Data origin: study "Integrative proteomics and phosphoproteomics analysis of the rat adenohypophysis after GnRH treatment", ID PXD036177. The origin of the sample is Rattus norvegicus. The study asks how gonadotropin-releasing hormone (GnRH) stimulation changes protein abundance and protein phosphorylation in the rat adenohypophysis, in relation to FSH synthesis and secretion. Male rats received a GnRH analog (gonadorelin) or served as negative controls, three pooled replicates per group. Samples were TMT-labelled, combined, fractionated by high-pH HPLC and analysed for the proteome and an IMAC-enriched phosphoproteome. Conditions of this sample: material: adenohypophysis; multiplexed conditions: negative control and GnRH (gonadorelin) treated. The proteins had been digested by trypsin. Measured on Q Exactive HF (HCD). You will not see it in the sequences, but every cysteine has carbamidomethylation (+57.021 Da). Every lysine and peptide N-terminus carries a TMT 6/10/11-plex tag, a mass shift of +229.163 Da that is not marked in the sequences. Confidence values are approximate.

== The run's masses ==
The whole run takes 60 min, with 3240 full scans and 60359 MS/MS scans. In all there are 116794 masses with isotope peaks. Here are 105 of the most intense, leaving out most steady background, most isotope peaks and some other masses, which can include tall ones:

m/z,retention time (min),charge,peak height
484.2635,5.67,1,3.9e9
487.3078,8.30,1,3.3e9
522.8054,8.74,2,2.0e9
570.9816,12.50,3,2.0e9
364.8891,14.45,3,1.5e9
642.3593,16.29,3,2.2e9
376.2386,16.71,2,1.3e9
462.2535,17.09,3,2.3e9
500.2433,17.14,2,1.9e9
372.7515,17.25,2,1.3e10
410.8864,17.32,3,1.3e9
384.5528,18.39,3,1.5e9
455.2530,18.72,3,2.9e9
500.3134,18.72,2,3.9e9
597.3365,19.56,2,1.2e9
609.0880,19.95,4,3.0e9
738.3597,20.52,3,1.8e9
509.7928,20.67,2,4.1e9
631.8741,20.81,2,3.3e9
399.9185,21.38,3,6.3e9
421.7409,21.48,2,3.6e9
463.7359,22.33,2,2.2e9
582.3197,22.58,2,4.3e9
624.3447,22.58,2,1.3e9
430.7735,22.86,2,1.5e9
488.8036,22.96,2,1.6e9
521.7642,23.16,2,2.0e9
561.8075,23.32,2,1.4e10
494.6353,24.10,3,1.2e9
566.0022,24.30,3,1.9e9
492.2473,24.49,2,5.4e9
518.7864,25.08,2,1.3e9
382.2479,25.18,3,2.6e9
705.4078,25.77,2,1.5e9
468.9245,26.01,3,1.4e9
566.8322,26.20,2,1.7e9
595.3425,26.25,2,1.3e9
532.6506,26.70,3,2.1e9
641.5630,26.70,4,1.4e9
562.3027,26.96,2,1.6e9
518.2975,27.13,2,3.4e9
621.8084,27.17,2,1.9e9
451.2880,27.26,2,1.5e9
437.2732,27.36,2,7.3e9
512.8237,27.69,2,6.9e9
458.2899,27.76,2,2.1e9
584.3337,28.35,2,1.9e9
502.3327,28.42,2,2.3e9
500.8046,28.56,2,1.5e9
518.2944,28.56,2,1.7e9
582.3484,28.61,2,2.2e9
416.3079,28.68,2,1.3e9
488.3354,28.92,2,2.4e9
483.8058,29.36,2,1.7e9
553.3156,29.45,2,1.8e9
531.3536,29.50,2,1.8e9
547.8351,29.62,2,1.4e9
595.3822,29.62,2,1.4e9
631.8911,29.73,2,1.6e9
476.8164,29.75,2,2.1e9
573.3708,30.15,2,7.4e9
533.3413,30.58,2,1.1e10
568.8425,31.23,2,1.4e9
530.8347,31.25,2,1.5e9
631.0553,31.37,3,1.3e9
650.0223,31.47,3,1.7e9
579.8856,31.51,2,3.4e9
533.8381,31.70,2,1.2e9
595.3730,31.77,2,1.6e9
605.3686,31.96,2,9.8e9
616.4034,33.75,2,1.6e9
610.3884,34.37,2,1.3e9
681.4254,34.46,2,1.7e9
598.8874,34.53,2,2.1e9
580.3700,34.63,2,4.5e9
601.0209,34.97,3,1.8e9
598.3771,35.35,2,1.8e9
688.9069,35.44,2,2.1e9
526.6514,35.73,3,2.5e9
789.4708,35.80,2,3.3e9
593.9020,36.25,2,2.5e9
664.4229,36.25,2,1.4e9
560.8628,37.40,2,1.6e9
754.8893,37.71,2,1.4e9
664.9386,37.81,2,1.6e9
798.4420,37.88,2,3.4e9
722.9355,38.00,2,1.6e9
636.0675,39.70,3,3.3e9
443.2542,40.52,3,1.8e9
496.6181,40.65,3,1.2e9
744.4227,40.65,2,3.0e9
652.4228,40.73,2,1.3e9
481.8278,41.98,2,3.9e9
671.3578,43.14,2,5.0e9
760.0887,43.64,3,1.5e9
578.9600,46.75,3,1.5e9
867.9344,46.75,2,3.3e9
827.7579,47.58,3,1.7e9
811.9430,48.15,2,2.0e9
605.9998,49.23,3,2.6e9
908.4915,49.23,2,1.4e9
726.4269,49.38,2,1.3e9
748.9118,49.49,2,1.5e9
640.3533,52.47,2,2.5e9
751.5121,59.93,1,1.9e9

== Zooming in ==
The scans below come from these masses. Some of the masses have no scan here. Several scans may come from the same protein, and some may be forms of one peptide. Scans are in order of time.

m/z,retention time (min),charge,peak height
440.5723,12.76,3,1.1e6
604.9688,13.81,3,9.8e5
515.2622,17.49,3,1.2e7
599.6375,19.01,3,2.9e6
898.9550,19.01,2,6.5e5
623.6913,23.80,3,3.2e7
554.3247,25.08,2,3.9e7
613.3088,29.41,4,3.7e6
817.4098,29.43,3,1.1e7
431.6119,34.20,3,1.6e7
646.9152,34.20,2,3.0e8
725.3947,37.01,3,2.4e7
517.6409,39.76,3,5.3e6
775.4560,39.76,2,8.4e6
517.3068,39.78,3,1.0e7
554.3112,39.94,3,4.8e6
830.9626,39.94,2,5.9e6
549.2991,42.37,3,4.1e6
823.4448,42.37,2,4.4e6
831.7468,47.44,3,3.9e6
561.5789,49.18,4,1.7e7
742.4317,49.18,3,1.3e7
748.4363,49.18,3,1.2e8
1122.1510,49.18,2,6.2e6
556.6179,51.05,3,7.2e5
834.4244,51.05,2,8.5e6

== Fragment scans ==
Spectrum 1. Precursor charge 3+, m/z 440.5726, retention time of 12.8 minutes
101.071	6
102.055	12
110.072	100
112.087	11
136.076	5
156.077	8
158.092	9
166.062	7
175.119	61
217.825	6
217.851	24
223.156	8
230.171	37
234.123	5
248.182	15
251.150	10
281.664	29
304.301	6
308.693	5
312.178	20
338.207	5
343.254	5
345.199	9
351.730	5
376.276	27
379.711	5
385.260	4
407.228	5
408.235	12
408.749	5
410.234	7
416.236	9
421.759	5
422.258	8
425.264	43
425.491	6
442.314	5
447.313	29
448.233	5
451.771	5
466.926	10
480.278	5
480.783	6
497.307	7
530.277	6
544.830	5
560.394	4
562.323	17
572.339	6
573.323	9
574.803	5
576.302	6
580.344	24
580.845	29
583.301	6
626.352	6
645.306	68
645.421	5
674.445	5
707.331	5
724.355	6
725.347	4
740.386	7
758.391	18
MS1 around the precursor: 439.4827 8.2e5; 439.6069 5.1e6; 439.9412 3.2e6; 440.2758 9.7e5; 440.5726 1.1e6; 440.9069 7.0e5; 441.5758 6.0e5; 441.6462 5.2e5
Ranking:
  ADGGDIHIHR, near certain, 99%
Protein: Uncharacterized protein KIAA0930 homolog (Q4G008)
Ion assignments: y1 at 175.119 | y2 at 312.178 | y3 at 425.264 | y4 at 562.323 | y4++ at 281.664 | y5++ at 338.207 | b2 at 416.236 | b4 at 530.277 | b5 at 645.306 | b6 at 758.391 | b7++ at 448.233 | y1-NH3 at 158.092 | y3-NH3 at 408.235 | b6-H2O at 740.386 | int IH-CO at 223.156 | int IH at 251.150 | H immonium at 110.072 | R-NH3 immonium at 112.087 | whole tag at 230.171

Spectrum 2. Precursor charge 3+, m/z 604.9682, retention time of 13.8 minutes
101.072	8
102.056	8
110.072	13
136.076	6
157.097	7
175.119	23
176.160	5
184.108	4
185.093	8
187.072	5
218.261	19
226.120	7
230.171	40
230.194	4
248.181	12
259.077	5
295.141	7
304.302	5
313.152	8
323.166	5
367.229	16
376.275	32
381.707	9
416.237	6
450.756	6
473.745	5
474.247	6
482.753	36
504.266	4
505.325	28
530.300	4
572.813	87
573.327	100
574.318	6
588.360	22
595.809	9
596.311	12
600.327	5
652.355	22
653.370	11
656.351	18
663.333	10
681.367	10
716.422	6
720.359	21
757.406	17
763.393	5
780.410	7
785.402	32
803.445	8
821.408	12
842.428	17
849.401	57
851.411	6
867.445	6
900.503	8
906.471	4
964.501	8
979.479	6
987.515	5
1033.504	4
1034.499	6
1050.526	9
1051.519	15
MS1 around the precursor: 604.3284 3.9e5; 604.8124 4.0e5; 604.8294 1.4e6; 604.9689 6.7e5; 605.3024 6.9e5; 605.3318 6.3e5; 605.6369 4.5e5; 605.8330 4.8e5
Ranking:
  GAM[Oxidation]TGGEPSQM[Oxidation]EK, near certain, 99%
Protein: MAP7 domain-containing protein 2 (Map7d2, D4A4L4)
Ion assignments: y1 at 376.275 | y2 at 505.325 | y3 at 652.355 | y4 at 780.410 | y5 at 867.445 | y6 at 964.501 | y6++ at 482.753 | b5 at 663.333 | b6 at 720.359 | b7 at 849.401 | y3-CH4SO at 588.360 | y4-NH3 at 763.393 | y4-H2O++ at 381.707 | y5-CH4SO at 803.445 | y6-CH4SO at 900.503 | y6-CH4SO++ at 450.756 | y6-H2O++ at 473.745 | b7-CH4SO at 785.402 | a7 at 821.408 | int PSQ-H2O at 295.141 | int PSQ at 313.152 | Q immonium at 101.072 | E immonium at 102.056 | whole tag at 230.171 | y6-H2O++ 13C at 474.247

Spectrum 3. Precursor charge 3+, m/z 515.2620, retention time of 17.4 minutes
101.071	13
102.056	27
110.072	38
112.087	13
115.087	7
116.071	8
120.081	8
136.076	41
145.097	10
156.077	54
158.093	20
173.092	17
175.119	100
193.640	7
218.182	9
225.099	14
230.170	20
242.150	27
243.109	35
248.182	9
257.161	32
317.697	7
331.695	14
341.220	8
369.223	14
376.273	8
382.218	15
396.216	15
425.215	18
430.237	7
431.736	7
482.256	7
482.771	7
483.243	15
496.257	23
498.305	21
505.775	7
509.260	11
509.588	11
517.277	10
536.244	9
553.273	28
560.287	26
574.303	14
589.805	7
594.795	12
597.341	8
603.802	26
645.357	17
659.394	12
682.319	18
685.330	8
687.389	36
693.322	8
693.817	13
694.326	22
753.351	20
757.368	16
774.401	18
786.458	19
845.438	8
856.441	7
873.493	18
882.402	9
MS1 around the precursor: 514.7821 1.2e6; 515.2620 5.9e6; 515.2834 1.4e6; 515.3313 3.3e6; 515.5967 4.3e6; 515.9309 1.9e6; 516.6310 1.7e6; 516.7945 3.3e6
Ranking:
  RFEEAEQSYR, near certain, 99%
Protein: Protein O-mannosyl-transferase TMTC4 (Tmtc4, F1MAQ6)
Ion assignments: y1 at 175.119 | y3 at 425.215 | y4 at 553.273 | y5 at 682.319 | y6 at 753.351 | y7 at 882.402 | b1++ at 193.640 | b3++ at 331.695 | b4++ at 396.216 | b5++ at 431.736 | b6++ at 496.257 | b7++ at 560.287 | b8++ at 603.802 | b9++ at 685.330 | y1-NH3 at 158.093 | y4-NH3 at 536.244 | b3-NH3 at 645.357 | b4-NH3 at 774.401 | b5-NH3 at 845.438 | b8-H2O++ at 594.795 | precursor-H2O+++ at 509.260 | precursor-NH3+++ at 509.588 | Q immonium at 101.071 | E immonium at 102.056 | R-NH3 immonium at 112.087 | F immonium at 120.081 | Y immonium at 136.076 | whole tag at 230.170

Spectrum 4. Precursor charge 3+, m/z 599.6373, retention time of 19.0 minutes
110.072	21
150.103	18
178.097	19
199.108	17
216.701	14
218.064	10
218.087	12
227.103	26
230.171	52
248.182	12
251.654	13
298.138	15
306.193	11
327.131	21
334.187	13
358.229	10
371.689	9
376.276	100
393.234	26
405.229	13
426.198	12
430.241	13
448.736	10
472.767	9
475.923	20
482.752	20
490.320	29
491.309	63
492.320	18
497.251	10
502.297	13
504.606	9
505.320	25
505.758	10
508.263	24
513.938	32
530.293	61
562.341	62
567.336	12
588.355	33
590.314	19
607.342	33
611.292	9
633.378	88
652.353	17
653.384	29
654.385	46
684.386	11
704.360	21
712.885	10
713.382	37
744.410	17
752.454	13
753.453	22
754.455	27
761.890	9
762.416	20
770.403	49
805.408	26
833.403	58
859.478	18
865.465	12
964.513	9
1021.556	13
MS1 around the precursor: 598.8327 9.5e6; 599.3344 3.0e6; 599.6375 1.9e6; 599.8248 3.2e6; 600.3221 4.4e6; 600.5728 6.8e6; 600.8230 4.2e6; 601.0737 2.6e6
Against scan 2, this peptide measures about 15.99 Da lighter. Recurring here: scan 2's y1, y2, y3 and y6++. Shifted by that mass: that scan's b6 to 704.360, b7 to 833.403.
Ranking:
  GAMTGGEPSQM[Oxidation]EK, near certain, 99%
Protein: MAP7 domain-containing protein 2 (Map7d2, D4A4L4)
Ion assignments: y1 at 376.276 | y2 at 505.320 | y3 at 652.353 | y6++ at 482.752 | b2 at 358.229 | b4 at 590.314 | b6 at 704.360 | b7 at 833.403 | y3-CH4SO at 588.355 | a7 at 805.408 | whole tag at 230.171
Looks chimeric with: YHPDKNPDNPEAADK/4 at m/z 600.32, with b2 at 530.293 | y3 at 562.341 | y4 at 633.378 | y5 at 762.416 | y6 at 859.478

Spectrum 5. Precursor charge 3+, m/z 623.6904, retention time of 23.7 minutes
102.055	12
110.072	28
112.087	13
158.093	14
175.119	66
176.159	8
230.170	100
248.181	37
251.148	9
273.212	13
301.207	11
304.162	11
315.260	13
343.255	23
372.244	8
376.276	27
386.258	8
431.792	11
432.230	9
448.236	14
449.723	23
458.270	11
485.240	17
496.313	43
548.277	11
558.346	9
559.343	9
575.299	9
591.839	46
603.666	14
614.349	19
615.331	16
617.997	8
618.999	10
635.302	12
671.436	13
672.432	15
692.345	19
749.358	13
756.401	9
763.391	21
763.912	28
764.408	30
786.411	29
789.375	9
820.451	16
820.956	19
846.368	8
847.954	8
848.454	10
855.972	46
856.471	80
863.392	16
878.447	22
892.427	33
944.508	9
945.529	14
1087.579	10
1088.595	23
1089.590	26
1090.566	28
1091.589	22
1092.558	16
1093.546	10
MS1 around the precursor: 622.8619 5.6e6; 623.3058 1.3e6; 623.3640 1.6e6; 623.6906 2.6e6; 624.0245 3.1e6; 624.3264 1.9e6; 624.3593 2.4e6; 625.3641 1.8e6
Ranking:
  IYEQDEEKK, very likely, 90%
Protein: Glyoxalase domain-containing protein 4 (Glod4, Q5I0D1)
Ion assignments: y1 at 376.276 | y3++ at 431.792 | y4++ at 496.313 | y8++ at 763.912 | b1 at 343.255 | b5 at 878.447 | a1 at 315.260 | E immonium at 102.055 | whole tag at 230.170 | y8++ 13C at 764.408

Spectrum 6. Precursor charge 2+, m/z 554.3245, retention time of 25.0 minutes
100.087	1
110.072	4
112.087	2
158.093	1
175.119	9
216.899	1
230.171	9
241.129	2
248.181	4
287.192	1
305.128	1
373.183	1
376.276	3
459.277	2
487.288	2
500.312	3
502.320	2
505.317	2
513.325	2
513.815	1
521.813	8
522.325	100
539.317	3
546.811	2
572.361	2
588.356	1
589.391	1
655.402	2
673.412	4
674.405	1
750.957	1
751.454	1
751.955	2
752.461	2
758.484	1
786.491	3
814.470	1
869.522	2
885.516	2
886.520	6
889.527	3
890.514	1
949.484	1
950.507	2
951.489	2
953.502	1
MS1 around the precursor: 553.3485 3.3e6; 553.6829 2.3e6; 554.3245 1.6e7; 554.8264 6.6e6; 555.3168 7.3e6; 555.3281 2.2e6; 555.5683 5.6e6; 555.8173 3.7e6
Ranking:
  GTALTLM[Oxidation]R, very likely, 90%
Protein: Mitochondrial carnitine/acylcarnitine carrier protein (Slc25a20, P97521)
Ion assignments: y1 at 175.119 | b1 at 287.192 | b3 at 459.277 | b4 at 572.361 | b5 at 673.412 | b6 at 786.491 | y1-NH3 at 158.093 | y2-NH3 at 305.128 | b5-H2O at 655.402 | precursor-CH4SO++ at 522.325 | R-NH3 immonium at 112.087 | whole tag at 230.171

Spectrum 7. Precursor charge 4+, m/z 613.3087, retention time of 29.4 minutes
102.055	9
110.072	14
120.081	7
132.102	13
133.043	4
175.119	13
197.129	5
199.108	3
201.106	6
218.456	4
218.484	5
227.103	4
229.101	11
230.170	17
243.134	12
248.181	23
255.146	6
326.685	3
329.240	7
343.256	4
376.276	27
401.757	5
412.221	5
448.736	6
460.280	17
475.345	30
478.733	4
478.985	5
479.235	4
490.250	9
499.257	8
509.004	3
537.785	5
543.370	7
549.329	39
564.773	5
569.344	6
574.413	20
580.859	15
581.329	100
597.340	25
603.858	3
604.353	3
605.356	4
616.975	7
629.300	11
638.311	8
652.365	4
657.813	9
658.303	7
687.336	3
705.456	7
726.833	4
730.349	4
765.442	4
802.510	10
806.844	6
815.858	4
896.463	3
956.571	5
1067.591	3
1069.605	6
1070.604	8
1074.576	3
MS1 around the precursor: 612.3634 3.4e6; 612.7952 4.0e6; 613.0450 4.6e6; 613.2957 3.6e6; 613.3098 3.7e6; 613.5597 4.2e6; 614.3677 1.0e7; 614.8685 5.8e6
Ranking:
  AMHQAQTMEGCSSPMVVK, near certain, 99%
Protein: CUGBP Elav-like family member 1 (Celf1, Q4QQT3)
Ion assignments: y1 at 376.276 | y2 at 475.345 | y3 at 574.413 | y4 at 705.456 | y5 at 802.510 | y5++ at 401.757 | b6 at 896.463 | b6++ at 448.736 | b7++ at 499.257 | b8++ at 564.773 | b9++ at 629.300 | b10++ at 657.813 | b7-H2O++ at 490.250 | b13-H2O++ at 815.858 | E immonium at 102.055 | H immonium at 110.072 | C(cam) immonium at 133.043 | whole tag at 230.170

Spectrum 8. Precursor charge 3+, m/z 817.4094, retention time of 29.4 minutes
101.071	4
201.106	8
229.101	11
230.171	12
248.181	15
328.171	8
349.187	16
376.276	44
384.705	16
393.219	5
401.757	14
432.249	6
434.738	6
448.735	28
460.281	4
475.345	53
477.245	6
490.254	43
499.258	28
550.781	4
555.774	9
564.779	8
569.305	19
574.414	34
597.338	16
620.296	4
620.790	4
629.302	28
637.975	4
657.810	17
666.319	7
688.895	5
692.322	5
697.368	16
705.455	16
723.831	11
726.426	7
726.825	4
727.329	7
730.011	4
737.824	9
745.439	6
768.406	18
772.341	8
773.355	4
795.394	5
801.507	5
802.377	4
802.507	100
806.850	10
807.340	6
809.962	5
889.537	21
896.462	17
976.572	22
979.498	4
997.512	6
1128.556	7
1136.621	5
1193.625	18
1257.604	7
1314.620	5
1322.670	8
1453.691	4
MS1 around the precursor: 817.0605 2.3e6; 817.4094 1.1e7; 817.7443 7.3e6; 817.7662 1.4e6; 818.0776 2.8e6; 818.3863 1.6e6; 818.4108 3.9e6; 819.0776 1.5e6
The same neutral mass as scan 7, in a different charge state and at about the same time. The peaks in common include scan 7's b9++, b10++, y1, y2, y3, y4, y5 and y5++.
Ranking:
  AMHQAQTMEGCSSPMVVK, near certain, 99%
Protein: CUGBP Elav-like family member 1 (Celf1, Q4QQT3)
Ion assignments: y1 at 376.276 | y2 at 475.345 | y3 at 574.414 | y4 at 705.455 | y5 at 802.507 | y5++ at 401.757 | y6 at 889.537 | y7 at 976.572 | y9 at 1193.625 | y10 at 1322.670 | b2 at 432.249 | b3 at 569.305 | b4 at 697.368 | b4++ at 349.187 | b5 at 768.406 | b5++ at 384.705 | b6 at 896.462 | b6++ at 448.735 | b7 at 997.512 | b7++ at 499.258 | b8 at 1128.556 | b8++ at 564.779 | b9 at 1257.604 | b9++ at 629.302 | b10 at 1314.620 | b10++ at 657.810 | b11++ at 737.824 | b7-H2O at 979.498 | b7-H2O++ at 490.254 | b8-H2O++ at 555.774 | b9-H2O++ at 620.296 | b9-NH3++ at 620.790 | b12-H2O++ at 772.341 | int PM-CO at 201.106 | int PM at 229.101 | int PMV at 328.171 | Q immonium at 101.071 | whole tag at 230.171

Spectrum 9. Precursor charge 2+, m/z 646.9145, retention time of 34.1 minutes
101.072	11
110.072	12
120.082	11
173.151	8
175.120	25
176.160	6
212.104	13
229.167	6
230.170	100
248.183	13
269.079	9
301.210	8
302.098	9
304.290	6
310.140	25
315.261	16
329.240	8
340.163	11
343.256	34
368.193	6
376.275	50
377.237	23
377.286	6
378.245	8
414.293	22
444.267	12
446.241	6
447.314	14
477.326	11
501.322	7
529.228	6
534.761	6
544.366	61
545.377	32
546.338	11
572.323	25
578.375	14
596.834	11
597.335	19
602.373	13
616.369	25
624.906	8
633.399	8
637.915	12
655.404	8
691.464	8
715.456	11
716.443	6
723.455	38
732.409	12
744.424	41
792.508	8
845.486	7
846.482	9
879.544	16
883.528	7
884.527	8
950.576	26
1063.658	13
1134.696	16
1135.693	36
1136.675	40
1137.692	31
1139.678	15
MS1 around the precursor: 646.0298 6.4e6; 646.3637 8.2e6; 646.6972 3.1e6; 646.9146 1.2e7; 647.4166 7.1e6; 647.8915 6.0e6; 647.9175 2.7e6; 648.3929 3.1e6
Ranking:
  LASTLTTK, near certain, 99%
Protein: Cytochrome b-c1 complex subunit 2, mitochondrial (Uqcrc2, P32551)
Ion assignments: y1 at 376.275 | y2 at 477.326 | y3 at 578.375 | y4 at 691.464 | y5 at 792.508 | y6 at 879.544 | y7 at 950.576 | b1 at 343.256 | b2 at 414.293 | b3 at 501.322 | b4 at 602.373 | b5 at 715.456 | a1 at 315.261 | precursor-H2O++ at 637.915 | whole tag at 230.170

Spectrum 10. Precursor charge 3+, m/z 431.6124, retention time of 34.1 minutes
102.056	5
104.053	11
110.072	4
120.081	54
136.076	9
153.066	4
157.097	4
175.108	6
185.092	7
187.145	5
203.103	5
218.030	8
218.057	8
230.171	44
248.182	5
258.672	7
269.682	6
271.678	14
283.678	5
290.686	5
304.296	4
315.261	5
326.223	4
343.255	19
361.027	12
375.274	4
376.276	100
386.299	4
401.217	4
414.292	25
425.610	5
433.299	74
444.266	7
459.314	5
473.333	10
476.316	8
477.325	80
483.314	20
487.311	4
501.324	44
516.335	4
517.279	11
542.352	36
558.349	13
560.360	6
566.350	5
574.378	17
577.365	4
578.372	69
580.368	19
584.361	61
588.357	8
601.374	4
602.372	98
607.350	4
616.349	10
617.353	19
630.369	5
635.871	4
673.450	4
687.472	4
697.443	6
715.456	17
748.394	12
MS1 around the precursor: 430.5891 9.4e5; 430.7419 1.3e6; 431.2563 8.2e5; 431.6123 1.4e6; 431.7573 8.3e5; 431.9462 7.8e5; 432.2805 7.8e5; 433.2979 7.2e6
Same neutral mass as scan 9, at another charge and at about the same time. Shared peaks include scan 9's b1, b2, b3, b4, b5, y1, y2 and y3.
Ranking:
  LASTLTTK, near certain, 99%
Protein: Cytochrome b-c1 complex subunit 2, mitochondrial (Uqcrc2, P32551)
Ion assignments: y1 at 376.276 | y2 at 477.325 | y3 at 578.372 | b1 at 343.255 | b2 at 414.292 | b3 at 501.324 | b4 at 602.372 | b5 at 715.456 | y2-H2O at 459.314 | y3-H2O at 560.360 | y4-H2O at 673.450 | b3-H2O at 483.314 | b4-H2O at 584.361 | b5-H2O at 697.443 | a1 at 315.261 | a2 at 386.299 | a3 at 473.333 | a4 at 574.378 | precursor-H2O+++ at 425.610 | int TT-CO at 175.108 | int TT-H2O at 185.092 | int TT at 203.103 | whole tag at 230.171

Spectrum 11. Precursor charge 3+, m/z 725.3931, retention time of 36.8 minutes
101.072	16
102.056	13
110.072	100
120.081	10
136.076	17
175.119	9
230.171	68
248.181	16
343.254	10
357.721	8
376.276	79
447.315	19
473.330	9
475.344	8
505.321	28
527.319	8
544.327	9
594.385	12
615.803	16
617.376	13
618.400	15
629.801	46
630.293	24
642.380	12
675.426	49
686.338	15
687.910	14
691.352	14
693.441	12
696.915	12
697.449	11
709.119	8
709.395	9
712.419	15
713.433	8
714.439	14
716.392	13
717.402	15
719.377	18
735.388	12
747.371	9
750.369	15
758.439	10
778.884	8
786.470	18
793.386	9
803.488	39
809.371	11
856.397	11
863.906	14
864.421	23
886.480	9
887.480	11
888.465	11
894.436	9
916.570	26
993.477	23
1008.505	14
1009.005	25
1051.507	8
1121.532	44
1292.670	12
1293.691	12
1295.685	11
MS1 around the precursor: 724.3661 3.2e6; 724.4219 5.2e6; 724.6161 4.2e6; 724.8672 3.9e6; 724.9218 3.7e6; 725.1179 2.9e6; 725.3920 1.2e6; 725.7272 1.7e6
Ranking:
  TFQEEEQHLQGLEK, near certain, 99%
Protein: E3 ubiquitin-protein ligase RNF8 (Rnf8, Q4KLN8)
Ion assignments: y1 at 376.276 | y2 at 505.321 | y3 at 618.400 | y4 at 675.426 | y5 at 803.488 | y6 at 916.570 | y7++ at 527.319 | b4 at 735.388 | b6 at 993.477 | b7 at 1121.532 | b8++ at 629.801 | b9++ at 686.338 | b10++ at 750.369 | b11++ at 778.884 | y9-NH3 at 1293.691 | precursor-H2O+++ at 719.377 | Q immonium at 101.072 | E immonium at 102.056 | H immonium at 110.072 | F immonium at 120.081 | whole tag at 230.171

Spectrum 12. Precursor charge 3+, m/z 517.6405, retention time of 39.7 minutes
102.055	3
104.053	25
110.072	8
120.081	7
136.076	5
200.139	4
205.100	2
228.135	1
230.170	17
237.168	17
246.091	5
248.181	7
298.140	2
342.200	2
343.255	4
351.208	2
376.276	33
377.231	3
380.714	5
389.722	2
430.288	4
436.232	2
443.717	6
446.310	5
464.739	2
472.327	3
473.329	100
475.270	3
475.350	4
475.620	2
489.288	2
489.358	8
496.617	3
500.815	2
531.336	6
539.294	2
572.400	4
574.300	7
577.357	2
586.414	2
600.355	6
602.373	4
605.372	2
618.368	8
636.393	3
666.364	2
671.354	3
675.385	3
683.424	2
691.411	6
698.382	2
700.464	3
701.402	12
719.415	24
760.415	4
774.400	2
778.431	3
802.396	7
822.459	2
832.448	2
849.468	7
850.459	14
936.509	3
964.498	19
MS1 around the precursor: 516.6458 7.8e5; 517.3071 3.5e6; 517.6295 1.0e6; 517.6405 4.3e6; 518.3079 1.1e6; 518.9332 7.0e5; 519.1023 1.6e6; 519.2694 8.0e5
Ranking:
  LSTSTMNLPK selected as M+1, near certain, 99%
Protein: MAP7 domain-containing protein 2 (Map7d2, D4A4L4)
Ion assignments: y1 at 376.276 | y2 at 473.329 | y2++ at 237.168 | y3 at 586.414 | y4 at 700.464 | b1 at 343.255 | b2 at 430.288 | b3 at 531.336 | b4 at 618.368 | b5 at 719.415 | b6 at 850.459 | b7 at 964.498 | y4-NH3 at 683.424 | b4-H2O at 600.355 | b5-H2O at 701.402 | b6-H2O at 832.448 | a6 at 822.459 | a7 at 936.509 | int NL-CO at 200.139 | int NL at 228.135 | int MN at 246.091 | M immonium at 104.053 | whole tag at 230.170

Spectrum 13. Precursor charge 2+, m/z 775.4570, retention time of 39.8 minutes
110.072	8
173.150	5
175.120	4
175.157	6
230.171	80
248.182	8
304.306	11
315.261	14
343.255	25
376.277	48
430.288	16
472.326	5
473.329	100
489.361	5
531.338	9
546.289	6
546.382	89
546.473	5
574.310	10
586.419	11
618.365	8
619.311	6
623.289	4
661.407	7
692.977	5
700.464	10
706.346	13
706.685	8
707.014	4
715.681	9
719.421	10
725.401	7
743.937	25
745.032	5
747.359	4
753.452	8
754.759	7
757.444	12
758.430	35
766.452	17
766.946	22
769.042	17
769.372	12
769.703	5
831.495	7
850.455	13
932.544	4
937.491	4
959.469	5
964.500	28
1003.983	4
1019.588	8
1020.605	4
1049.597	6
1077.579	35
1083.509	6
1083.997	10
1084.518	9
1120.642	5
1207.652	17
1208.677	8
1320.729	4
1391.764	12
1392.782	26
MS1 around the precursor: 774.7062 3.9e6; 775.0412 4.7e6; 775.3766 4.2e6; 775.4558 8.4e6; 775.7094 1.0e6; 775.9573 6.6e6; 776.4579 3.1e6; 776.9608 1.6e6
Ranking:
  LSTSTMNLPK, near certain, 99%
Protein: MAP7 domain-containing protein 2 (Map7d2, D4A4L4)
Ion assignments: y1 at 376.277 | y2 at 473.329 | y3 at 586.419 | y4 at 700.464 | y5 at 831.495 | y6 at 932.544 | y7 at 1019.588 | y8 at 1120.642 | y9 at 1207.652 | b1 at 343.255 | b2 at 430.288 | b3 at 531.338 | b4 at 618.365 | b5 at 719.421 | b6 at 850.455 | b7 at 964.500 | b8 at 1077.579 | a1 at 315.261 | precursor-H2O++ at 766.452 | precursor-NH3++ at 766.946 | whole tag at 230.171

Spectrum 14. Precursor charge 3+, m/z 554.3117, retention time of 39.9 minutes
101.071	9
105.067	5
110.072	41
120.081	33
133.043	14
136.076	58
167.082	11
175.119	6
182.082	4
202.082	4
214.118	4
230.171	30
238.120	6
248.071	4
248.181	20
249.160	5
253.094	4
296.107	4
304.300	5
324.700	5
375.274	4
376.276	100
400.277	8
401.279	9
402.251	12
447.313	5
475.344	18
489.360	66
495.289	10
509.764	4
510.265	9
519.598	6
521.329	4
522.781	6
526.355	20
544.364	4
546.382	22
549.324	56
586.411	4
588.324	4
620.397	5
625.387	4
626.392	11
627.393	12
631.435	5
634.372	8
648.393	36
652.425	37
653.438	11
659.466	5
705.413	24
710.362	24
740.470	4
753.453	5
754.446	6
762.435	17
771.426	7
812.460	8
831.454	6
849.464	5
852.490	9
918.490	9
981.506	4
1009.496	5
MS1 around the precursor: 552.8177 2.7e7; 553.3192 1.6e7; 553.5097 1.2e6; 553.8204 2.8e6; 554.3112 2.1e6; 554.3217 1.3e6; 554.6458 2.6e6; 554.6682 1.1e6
Ranking:
  TAFVNSCYIK, near certain, 99%
Protein: Large ribosomal subunit protein mL44 (Mrpl44, A6JW80)
Ion assignments: y1 at 376.276 | y2 at 489.360 | y3 at 652.425 | y4 at 812.460 | b2 at 402.251 | b3 at 549.324 | b4 at 648.393 | b5 at 762.435 | b6 at 849.464 | b7 at 1009.496 | b6-H2O at 831.454 | a3 at 521.329 | a4 at 620.397 | a7 at 981.506 | int NS at 202.082 | int VN at 214.118 | int SC at 248.071 | F immonium at 120.081 | C(cam) immonium at 133.043 | Y immonium at 136.076 | whole tag at 230.171

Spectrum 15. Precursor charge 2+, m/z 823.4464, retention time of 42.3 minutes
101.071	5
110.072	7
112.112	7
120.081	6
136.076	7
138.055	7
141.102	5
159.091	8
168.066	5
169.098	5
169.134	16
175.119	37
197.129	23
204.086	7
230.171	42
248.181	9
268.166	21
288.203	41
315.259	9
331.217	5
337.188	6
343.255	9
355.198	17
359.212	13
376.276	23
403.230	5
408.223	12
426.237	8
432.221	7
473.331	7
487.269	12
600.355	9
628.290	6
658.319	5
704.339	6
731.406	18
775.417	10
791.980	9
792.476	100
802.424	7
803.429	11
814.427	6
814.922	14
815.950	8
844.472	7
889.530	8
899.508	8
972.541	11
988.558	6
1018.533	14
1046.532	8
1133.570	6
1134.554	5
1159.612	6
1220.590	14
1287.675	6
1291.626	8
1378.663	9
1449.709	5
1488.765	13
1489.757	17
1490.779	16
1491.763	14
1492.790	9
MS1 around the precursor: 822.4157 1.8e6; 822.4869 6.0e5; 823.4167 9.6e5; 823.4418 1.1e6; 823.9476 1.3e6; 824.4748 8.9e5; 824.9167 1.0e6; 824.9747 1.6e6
Ranking:
  EQIMLQIEQER, near certain, 99%
Protein: MAP7 domain-containing protein 2 (Map7d2, D4A4L4)
Ion assignments: y1 at 175.119 | y3 at 432.221 | y8 at 1046.532 | y9 at 1159.612 | y10 at 1287.675 | b1 at 359.212 | b2 at 487.269 | b3 at 600.355 | b4 at 731.406 | b5 at 844.472 | b6 at 972.541 | a1 at 331.217 | precursor-NH3++ at 814.922 | Q immonium at 101.071 | whole tag at 230.171

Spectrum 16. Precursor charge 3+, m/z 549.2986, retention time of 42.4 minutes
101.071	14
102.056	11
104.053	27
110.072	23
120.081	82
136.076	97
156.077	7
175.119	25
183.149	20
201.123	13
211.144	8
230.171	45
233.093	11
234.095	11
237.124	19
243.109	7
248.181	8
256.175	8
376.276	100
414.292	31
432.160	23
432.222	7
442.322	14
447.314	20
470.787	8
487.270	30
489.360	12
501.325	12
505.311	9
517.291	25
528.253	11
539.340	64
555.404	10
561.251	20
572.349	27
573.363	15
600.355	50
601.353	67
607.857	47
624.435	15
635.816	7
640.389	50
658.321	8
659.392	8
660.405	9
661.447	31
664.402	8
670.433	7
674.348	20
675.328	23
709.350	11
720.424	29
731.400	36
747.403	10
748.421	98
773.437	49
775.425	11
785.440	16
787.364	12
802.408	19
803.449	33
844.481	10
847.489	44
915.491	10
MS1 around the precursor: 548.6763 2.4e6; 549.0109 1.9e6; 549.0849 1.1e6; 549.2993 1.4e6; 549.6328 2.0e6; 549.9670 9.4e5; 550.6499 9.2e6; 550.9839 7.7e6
The same neutral mass as scan 15, at another charge and at about the same time. The peaks in common include scan 15's b2, b3, b4, b5, y1 and y3.
Ranking:
  EQIMLQIEQER, near certain, 99%
Protein: MAP7 domain-containing protein 2 (Map7d2, D4A4L4)
Ion assignments: y1 at 175.119 | y3 at 432.222 | y5 at 674.348 | y6 at 802.408 | y7 at 915.491 | b2 at 487.270 | b3 at 600.355 | b4 at 731.400 | b5 at 844.481 | Q immonium at 101.071 | E immonium at 102.056 | M immonium at 104.053 | whole tag at 230.171
Looks chimeric with: SLAASNPILTAK/3 at m/z 548.68, with y1 at 376.276 | y2 at 447.314 | b3 at 501.325 | b5 at 659.392 | y4 at 661.447 | b6 at 773.437

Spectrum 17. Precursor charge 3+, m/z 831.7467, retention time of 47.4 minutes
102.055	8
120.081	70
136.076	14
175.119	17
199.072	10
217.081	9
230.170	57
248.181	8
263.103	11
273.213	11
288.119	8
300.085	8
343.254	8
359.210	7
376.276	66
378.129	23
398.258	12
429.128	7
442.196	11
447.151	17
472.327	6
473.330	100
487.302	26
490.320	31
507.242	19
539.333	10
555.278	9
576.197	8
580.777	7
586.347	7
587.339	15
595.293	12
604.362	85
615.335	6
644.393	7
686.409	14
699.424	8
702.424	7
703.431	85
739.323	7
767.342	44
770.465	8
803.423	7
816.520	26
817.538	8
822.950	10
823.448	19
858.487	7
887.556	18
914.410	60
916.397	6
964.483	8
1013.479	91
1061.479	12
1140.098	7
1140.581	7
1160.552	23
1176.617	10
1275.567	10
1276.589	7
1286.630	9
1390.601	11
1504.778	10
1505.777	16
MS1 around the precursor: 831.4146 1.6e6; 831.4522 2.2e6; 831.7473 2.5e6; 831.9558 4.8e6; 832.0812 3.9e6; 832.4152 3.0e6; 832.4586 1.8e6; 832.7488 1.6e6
Ranking:
  SYDGDFVFDDSEAIVNNK, near certain, 99%
Protein: Protein O-mannosyl-transferase TMTC4 (Tmtc4, F1MAQ6)
Ion assignments: y1 at 376.276 | y2 at 490.320 | y3 at 604.362 | y4 at 703.431 | y5 at 816.520 | y6 at 887.556 | b3 at 595.293 | b5 at 767.342 | b6 at 914.410 | b7 at 1013.479 | b8 at 1160.552 | b9 at 1275.567 | b10 at 1390.601 | y3-NH3 at 587.339 | y4-NH3 at 686.409 | int SE-H2O at 199.072 | int SE at 217.081 | int DF at 263.103 | int SEA at 288.119 | int FDD at 378.129 | E immonium at 102.055 | F immonium at 120.081 | Y immonium at 136.076 | whole tag at 230.170
Looks chimeric with: ENLLASFGDNVVR/2 at m/z 831.96, with y1 at 175.119 | y4 at 487.302 | b4 at 699.424 | b5 at 770.465 | y9 at 964.483 | b9 at 1176.617

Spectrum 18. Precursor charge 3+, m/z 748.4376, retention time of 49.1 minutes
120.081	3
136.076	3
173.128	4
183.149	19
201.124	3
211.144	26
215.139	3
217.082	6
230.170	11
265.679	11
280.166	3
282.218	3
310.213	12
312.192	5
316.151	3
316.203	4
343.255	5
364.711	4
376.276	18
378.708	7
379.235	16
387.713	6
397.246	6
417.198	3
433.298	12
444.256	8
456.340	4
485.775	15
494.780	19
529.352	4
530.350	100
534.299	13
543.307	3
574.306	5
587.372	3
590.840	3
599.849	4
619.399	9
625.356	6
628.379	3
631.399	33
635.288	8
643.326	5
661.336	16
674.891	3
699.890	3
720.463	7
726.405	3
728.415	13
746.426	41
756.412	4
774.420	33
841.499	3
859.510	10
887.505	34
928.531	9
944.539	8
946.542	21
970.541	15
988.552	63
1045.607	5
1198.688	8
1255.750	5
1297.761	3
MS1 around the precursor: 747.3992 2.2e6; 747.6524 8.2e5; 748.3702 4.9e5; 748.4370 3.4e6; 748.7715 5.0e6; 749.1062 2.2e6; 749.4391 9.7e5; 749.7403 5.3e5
Ranking:
  ESQSILTPLVSLDTPGK, near certain, 99%
Protein: Glyoxalase domain-containing protein 4 (Glod4, Q5I0D1)
Ion assignments: y1 at 376.276 | y2 at 433.298 | y3 at 530.350 | y3++ at 265.679 | y4 at 631.399 | y4++ at 316.203 | y5 at 746.426 | y6 at 859.510 | y7 at 946.542 | y8 at 1045.607 | y10 at 1255.750 | y10++ at 628.379 | b3 at 574.306 | b4 at 661.336 | b5 at 774.420 | b6 at 887.505 | b7 at 988.552 | b9 at 1198.688 | b10 at 1297.761 | y5-H2O at 728.415 | y5-H2O++ at 364.711 | y6-H2O at 841.499 | y7-H2O at 928.531 | b4-H2O at 643.326 | b5-H2O at 756.412 | b7-H2O at 970.541 | int SI-CO at 173.128 | int PL-CO at 183.149 | int SI at 201.124 | int PL at 211.144 | int LT at 215.139 | int DT at 217.082 | int PLV at 310.213 | int LTP at 312.192 | int SLD at 316.151 | int PLVS at 397.246 | int SLDT at 417.198 | int PLVSLD at 625.356 | whole tag at 230.170

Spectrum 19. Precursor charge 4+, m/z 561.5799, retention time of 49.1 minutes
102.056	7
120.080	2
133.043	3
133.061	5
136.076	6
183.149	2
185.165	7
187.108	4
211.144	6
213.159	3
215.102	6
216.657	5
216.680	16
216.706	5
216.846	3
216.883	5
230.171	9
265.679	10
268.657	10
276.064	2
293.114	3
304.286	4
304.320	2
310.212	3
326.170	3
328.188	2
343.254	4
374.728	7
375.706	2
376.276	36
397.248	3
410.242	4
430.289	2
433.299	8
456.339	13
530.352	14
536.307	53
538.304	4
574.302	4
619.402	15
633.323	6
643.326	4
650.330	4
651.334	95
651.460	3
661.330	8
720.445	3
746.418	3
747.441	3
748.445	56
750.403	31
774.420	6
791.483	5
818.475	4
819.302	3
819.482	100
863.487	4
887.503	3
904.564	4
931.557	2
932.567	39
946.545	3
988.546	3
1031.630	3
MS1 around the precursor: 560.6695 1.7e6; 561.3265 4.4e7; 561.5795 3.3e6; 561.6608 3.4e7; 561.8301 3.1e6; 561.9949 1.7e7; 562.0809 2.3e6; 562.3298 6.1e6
Same neutral mass as scan 18, in a different charge state and at about the same time. Shared peaks include scan 18's b6, b7, y1, y2, y3, y3++, y5 and y7.
Ranking:
  ESQSILTPLVSLDTPGK, very likely, 90%
Protein: Glyoxalase domain-containing protein 4 (Glod4, Q5I0D1)
Ion assignments: y1 at 376.276 | y2 at 433.299 | y3 at 530.352 | y3++ at 265.679 | y5 at 746.418 | y7 at 946.545 | b3 at 574.302 | b4 at 661.330 | b5 at 774.420 | b6 at 887.503 | b7 at 988.546 | b4-H2O at 643.326 | E immonium at 102.056 | whole tag at 230.171

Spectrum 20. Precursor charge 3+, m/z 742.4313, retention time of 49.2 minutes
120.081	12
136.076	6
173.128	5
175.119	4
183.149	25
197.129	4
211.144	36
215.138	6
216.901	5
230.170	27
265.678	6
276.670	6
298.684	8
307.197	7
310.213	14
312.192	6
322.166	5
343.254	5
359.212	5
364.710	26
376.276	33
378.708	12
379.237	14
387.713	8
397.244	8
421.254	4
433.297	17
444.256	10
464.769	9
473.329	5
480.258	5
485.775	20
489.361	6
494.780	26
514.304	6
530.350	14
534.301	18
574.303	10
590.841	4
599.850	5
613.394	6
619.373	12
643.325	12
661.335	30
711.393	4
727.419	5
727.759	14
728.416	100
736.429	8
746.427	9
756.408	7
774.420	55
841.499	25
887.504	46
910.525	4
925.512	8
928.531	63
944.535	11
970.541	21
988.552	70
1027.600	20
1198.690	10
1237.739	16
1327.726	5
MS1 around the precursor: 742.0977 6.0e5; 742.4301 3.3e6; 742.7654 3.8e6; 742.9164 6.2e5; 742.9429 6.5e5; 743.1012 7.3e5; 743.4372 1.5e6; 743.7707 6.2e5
Compared with scan 19, this peptide measures about 18.02 Da lighter. The peaks in common include scan 19's b4, b5, b6, b7, y1, y2, y3 and y3++. Shifted by that mass: scan 19's y5 to 728.416, y7 to 928.531.
Ranking:
  ESQSILTPLVSLDT[Dehydrated]PGK, very likely, 85%
Protein: Glyoxalase domain-containing protein 4 (Glod4, Q5I0D1)
Ion assignments: y1 at 376.276 | y2 at 433.297 | y3 at 530.350 | y3++ at 265.678 | y4++ at 307.197 | y5 at 728.416 | y5++ at 364.710 | y6 at 841.499 | y6++ at 421.254 | y7 at 928.531 | y7++ at 464.769 | y8 at 1027.600 | y8++ at 514.304 | y10 at 1237.739 | y10++ at 619.373 | b1 at 359.212 | b3 at 574.303 | b4 at 661.335 | b5 at 774.420 | b6 at 887.504 | b7 at 988.552 | b9 at 1198.690 | y4-NH3++ at 298.684 | y5-NH3 at 711.393 | y7-H2O at 910.525 | b4-H2O at 643.325 | b5-H2O at 756.408 | b7-H2O at 970.541 | a5 at 746.427 | precursor-H2O+++ at 736.429 | int PL-CO at 183.149 | int LT-H2O at 197.129 | int PL at 211.144 | int LT at 215.138 | int PLV at 310.213 | int LTP at 312.192 | int PLVS at 397.244 | whole tag at 230.170

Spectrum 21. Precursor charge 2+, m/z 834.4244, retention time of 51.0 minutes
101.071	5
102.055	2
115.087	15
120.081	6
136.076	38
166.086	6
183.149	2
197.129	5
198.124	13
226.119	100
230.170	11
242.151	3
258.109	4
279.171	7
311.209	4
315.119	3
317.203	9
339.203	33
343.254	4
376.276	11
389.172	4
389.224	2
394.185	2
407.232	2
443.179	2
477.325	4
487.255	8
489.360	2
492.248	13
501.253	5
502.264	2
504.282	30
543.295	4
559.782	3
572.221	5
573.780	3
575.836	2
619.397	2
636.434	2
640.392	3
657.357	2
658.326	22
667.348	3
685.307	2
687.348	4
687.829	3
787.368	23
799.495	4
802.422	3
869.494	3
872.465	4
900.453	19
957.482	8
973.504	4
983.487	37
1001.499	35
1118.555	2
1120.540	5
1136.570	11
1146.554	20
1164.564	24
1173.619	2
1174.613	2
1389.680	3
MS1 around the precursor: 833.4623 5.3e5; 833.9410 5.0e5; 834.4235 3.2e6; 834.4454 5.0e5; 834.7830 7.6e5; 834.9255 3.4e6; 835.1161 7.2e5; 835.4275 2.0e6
Ranking:
  SPEDELTYPQLF, near certain, 99%
Protein: Mitochondrial carnitine/acylcarnitine carrier protein (Slc25a20, P97521)
Ion assignments: y1 at 166.086 | y2 at 279.171 | y3 at 407.232 | y4 at 504.282 | y5 at 667.348 | b1 at 317.203 | b3 at 543.295 | b4 at 658.326 | b5 at 787.368 | b6 at 900.453 | b7 at 1001.499 | b8 at 1164.564 | b10 at 1389.680 | y4-NH3 at 487.255 | b7-H2O at 983.487 | b8-H2O at 1146.554 | a7 at 973.504 | a8 at 1136.570 | int PQ-CO at 198.124 | int PQ at 226.119 | int QL at 242.151 | int PQL at 339.203 | int YPQL at 502.264 | int PEDELT at 685.307 | Q immonium at 101.071 | E immonium at 102.055 | F immonium at 120.081 | Y immonium at 136.076 | whole tag at 230.170

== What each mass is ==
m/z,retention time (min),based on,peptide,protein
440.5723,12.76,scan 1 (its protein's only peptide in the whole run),ADGGDIHIHR,Uncharacterized protein KIAA0930 homolog (Q4G008) (rests on one peptide)
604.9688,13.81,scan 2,GAM[Oxidation]TGGEPSQM[Oxidation]EK,Map7d2
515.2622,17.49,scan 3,RFEEAEQSYR,Tmtc4
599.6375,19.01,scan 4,GAMTGGEPSQM[Oxidation]EK,Map7d2
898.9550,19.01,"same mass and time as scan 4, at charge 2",GAMTGGEPSQM[Oxidation]EK,Map7d2
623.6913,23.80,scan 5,IYEQDEEKK,Glod4
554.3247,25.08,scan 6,GTALTLM[Oxidation]R,Slc25a20
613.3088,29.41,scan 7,AMHQAQTMEGCSSPMVVK,Celf1
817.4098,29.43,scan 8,AMHQAQTMEGCSSPMVVK,Celf1
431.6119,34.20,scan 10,LASTLTTK,Uqcrc2
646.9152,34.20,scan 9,LASTLTTK,Uqcrc2
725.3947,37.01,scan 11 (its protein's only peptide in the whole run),TFQEEEQHLQGLEK,Rnf8 (rests on one peptide)
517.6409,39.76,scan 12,LSTSTMNLPK selected as M+1,Map7d2
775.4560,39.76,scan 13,LSTSTMNLPK,Map7d2
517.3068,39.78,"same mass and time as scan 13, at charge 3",LSTSTMNLPK,Map7d2
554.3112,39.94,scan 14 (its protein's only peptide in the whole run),TAFVNSCYIK,Mrpl44 (rests on one peptide)
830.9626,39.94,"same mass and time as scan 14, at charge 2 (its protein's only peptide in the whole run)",TAFVNSCYIK,Mrpl44 (rests on one peptide)
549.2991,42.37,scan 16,EQIMLQIEQER,Map7d2
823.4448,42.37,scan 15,EQIMLQIEQER,Map7d2
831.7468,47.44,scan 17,SYDGDFVFDDSEAIVNNK,Tmtc4
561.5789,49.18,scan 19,ESQSILTPLVSLDTPGK,Glod4
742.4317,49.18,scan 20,ESQSILTPLVSLDT[Dehydrated]PGK,Glod4
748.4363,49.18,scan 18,ESQSILTPLVSLDTPGK,Glod4
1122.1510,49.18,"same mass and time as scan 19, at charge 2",ESQSILTPLVSLDTPGK,Glod4
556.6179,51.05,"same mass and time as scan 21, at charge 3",SPEDELTYPQLF,Slc25a20
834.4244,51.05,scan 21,SPEDELTYPQLF,Slc25a20

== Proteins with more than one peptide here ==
- Scans 2, 4, 12, 13, 15 and 16: 3 peptides of MAP7 domain-containing protein 2 (Map7d2, D4A4L4). These scans cover residues 203-212, 270-282 and 558-568 of its 763 residues.
- Scans 3 and 17: 2 peptides of Protein O-mannosyl-transferase TMTC4 (Tmtc4, F1MAQ6). These scans cover residues 94-111 and 623-632 of its 799 residues.
- Scans 5, 18, 19 and 20: 2 peptides of Glyoxalase domain-containing protein 4 (Glod4, Q5I0D1). These scans cover residues 163-171 and 221-237 of its 298 residues.
- Scans 6 and 21: 2 peptides of Mitochondrial carnitine/acylcarnitine carrier protein (Slc25a20, P97521). These scans cover residues 103-114 and 171-178 of its 301 residues.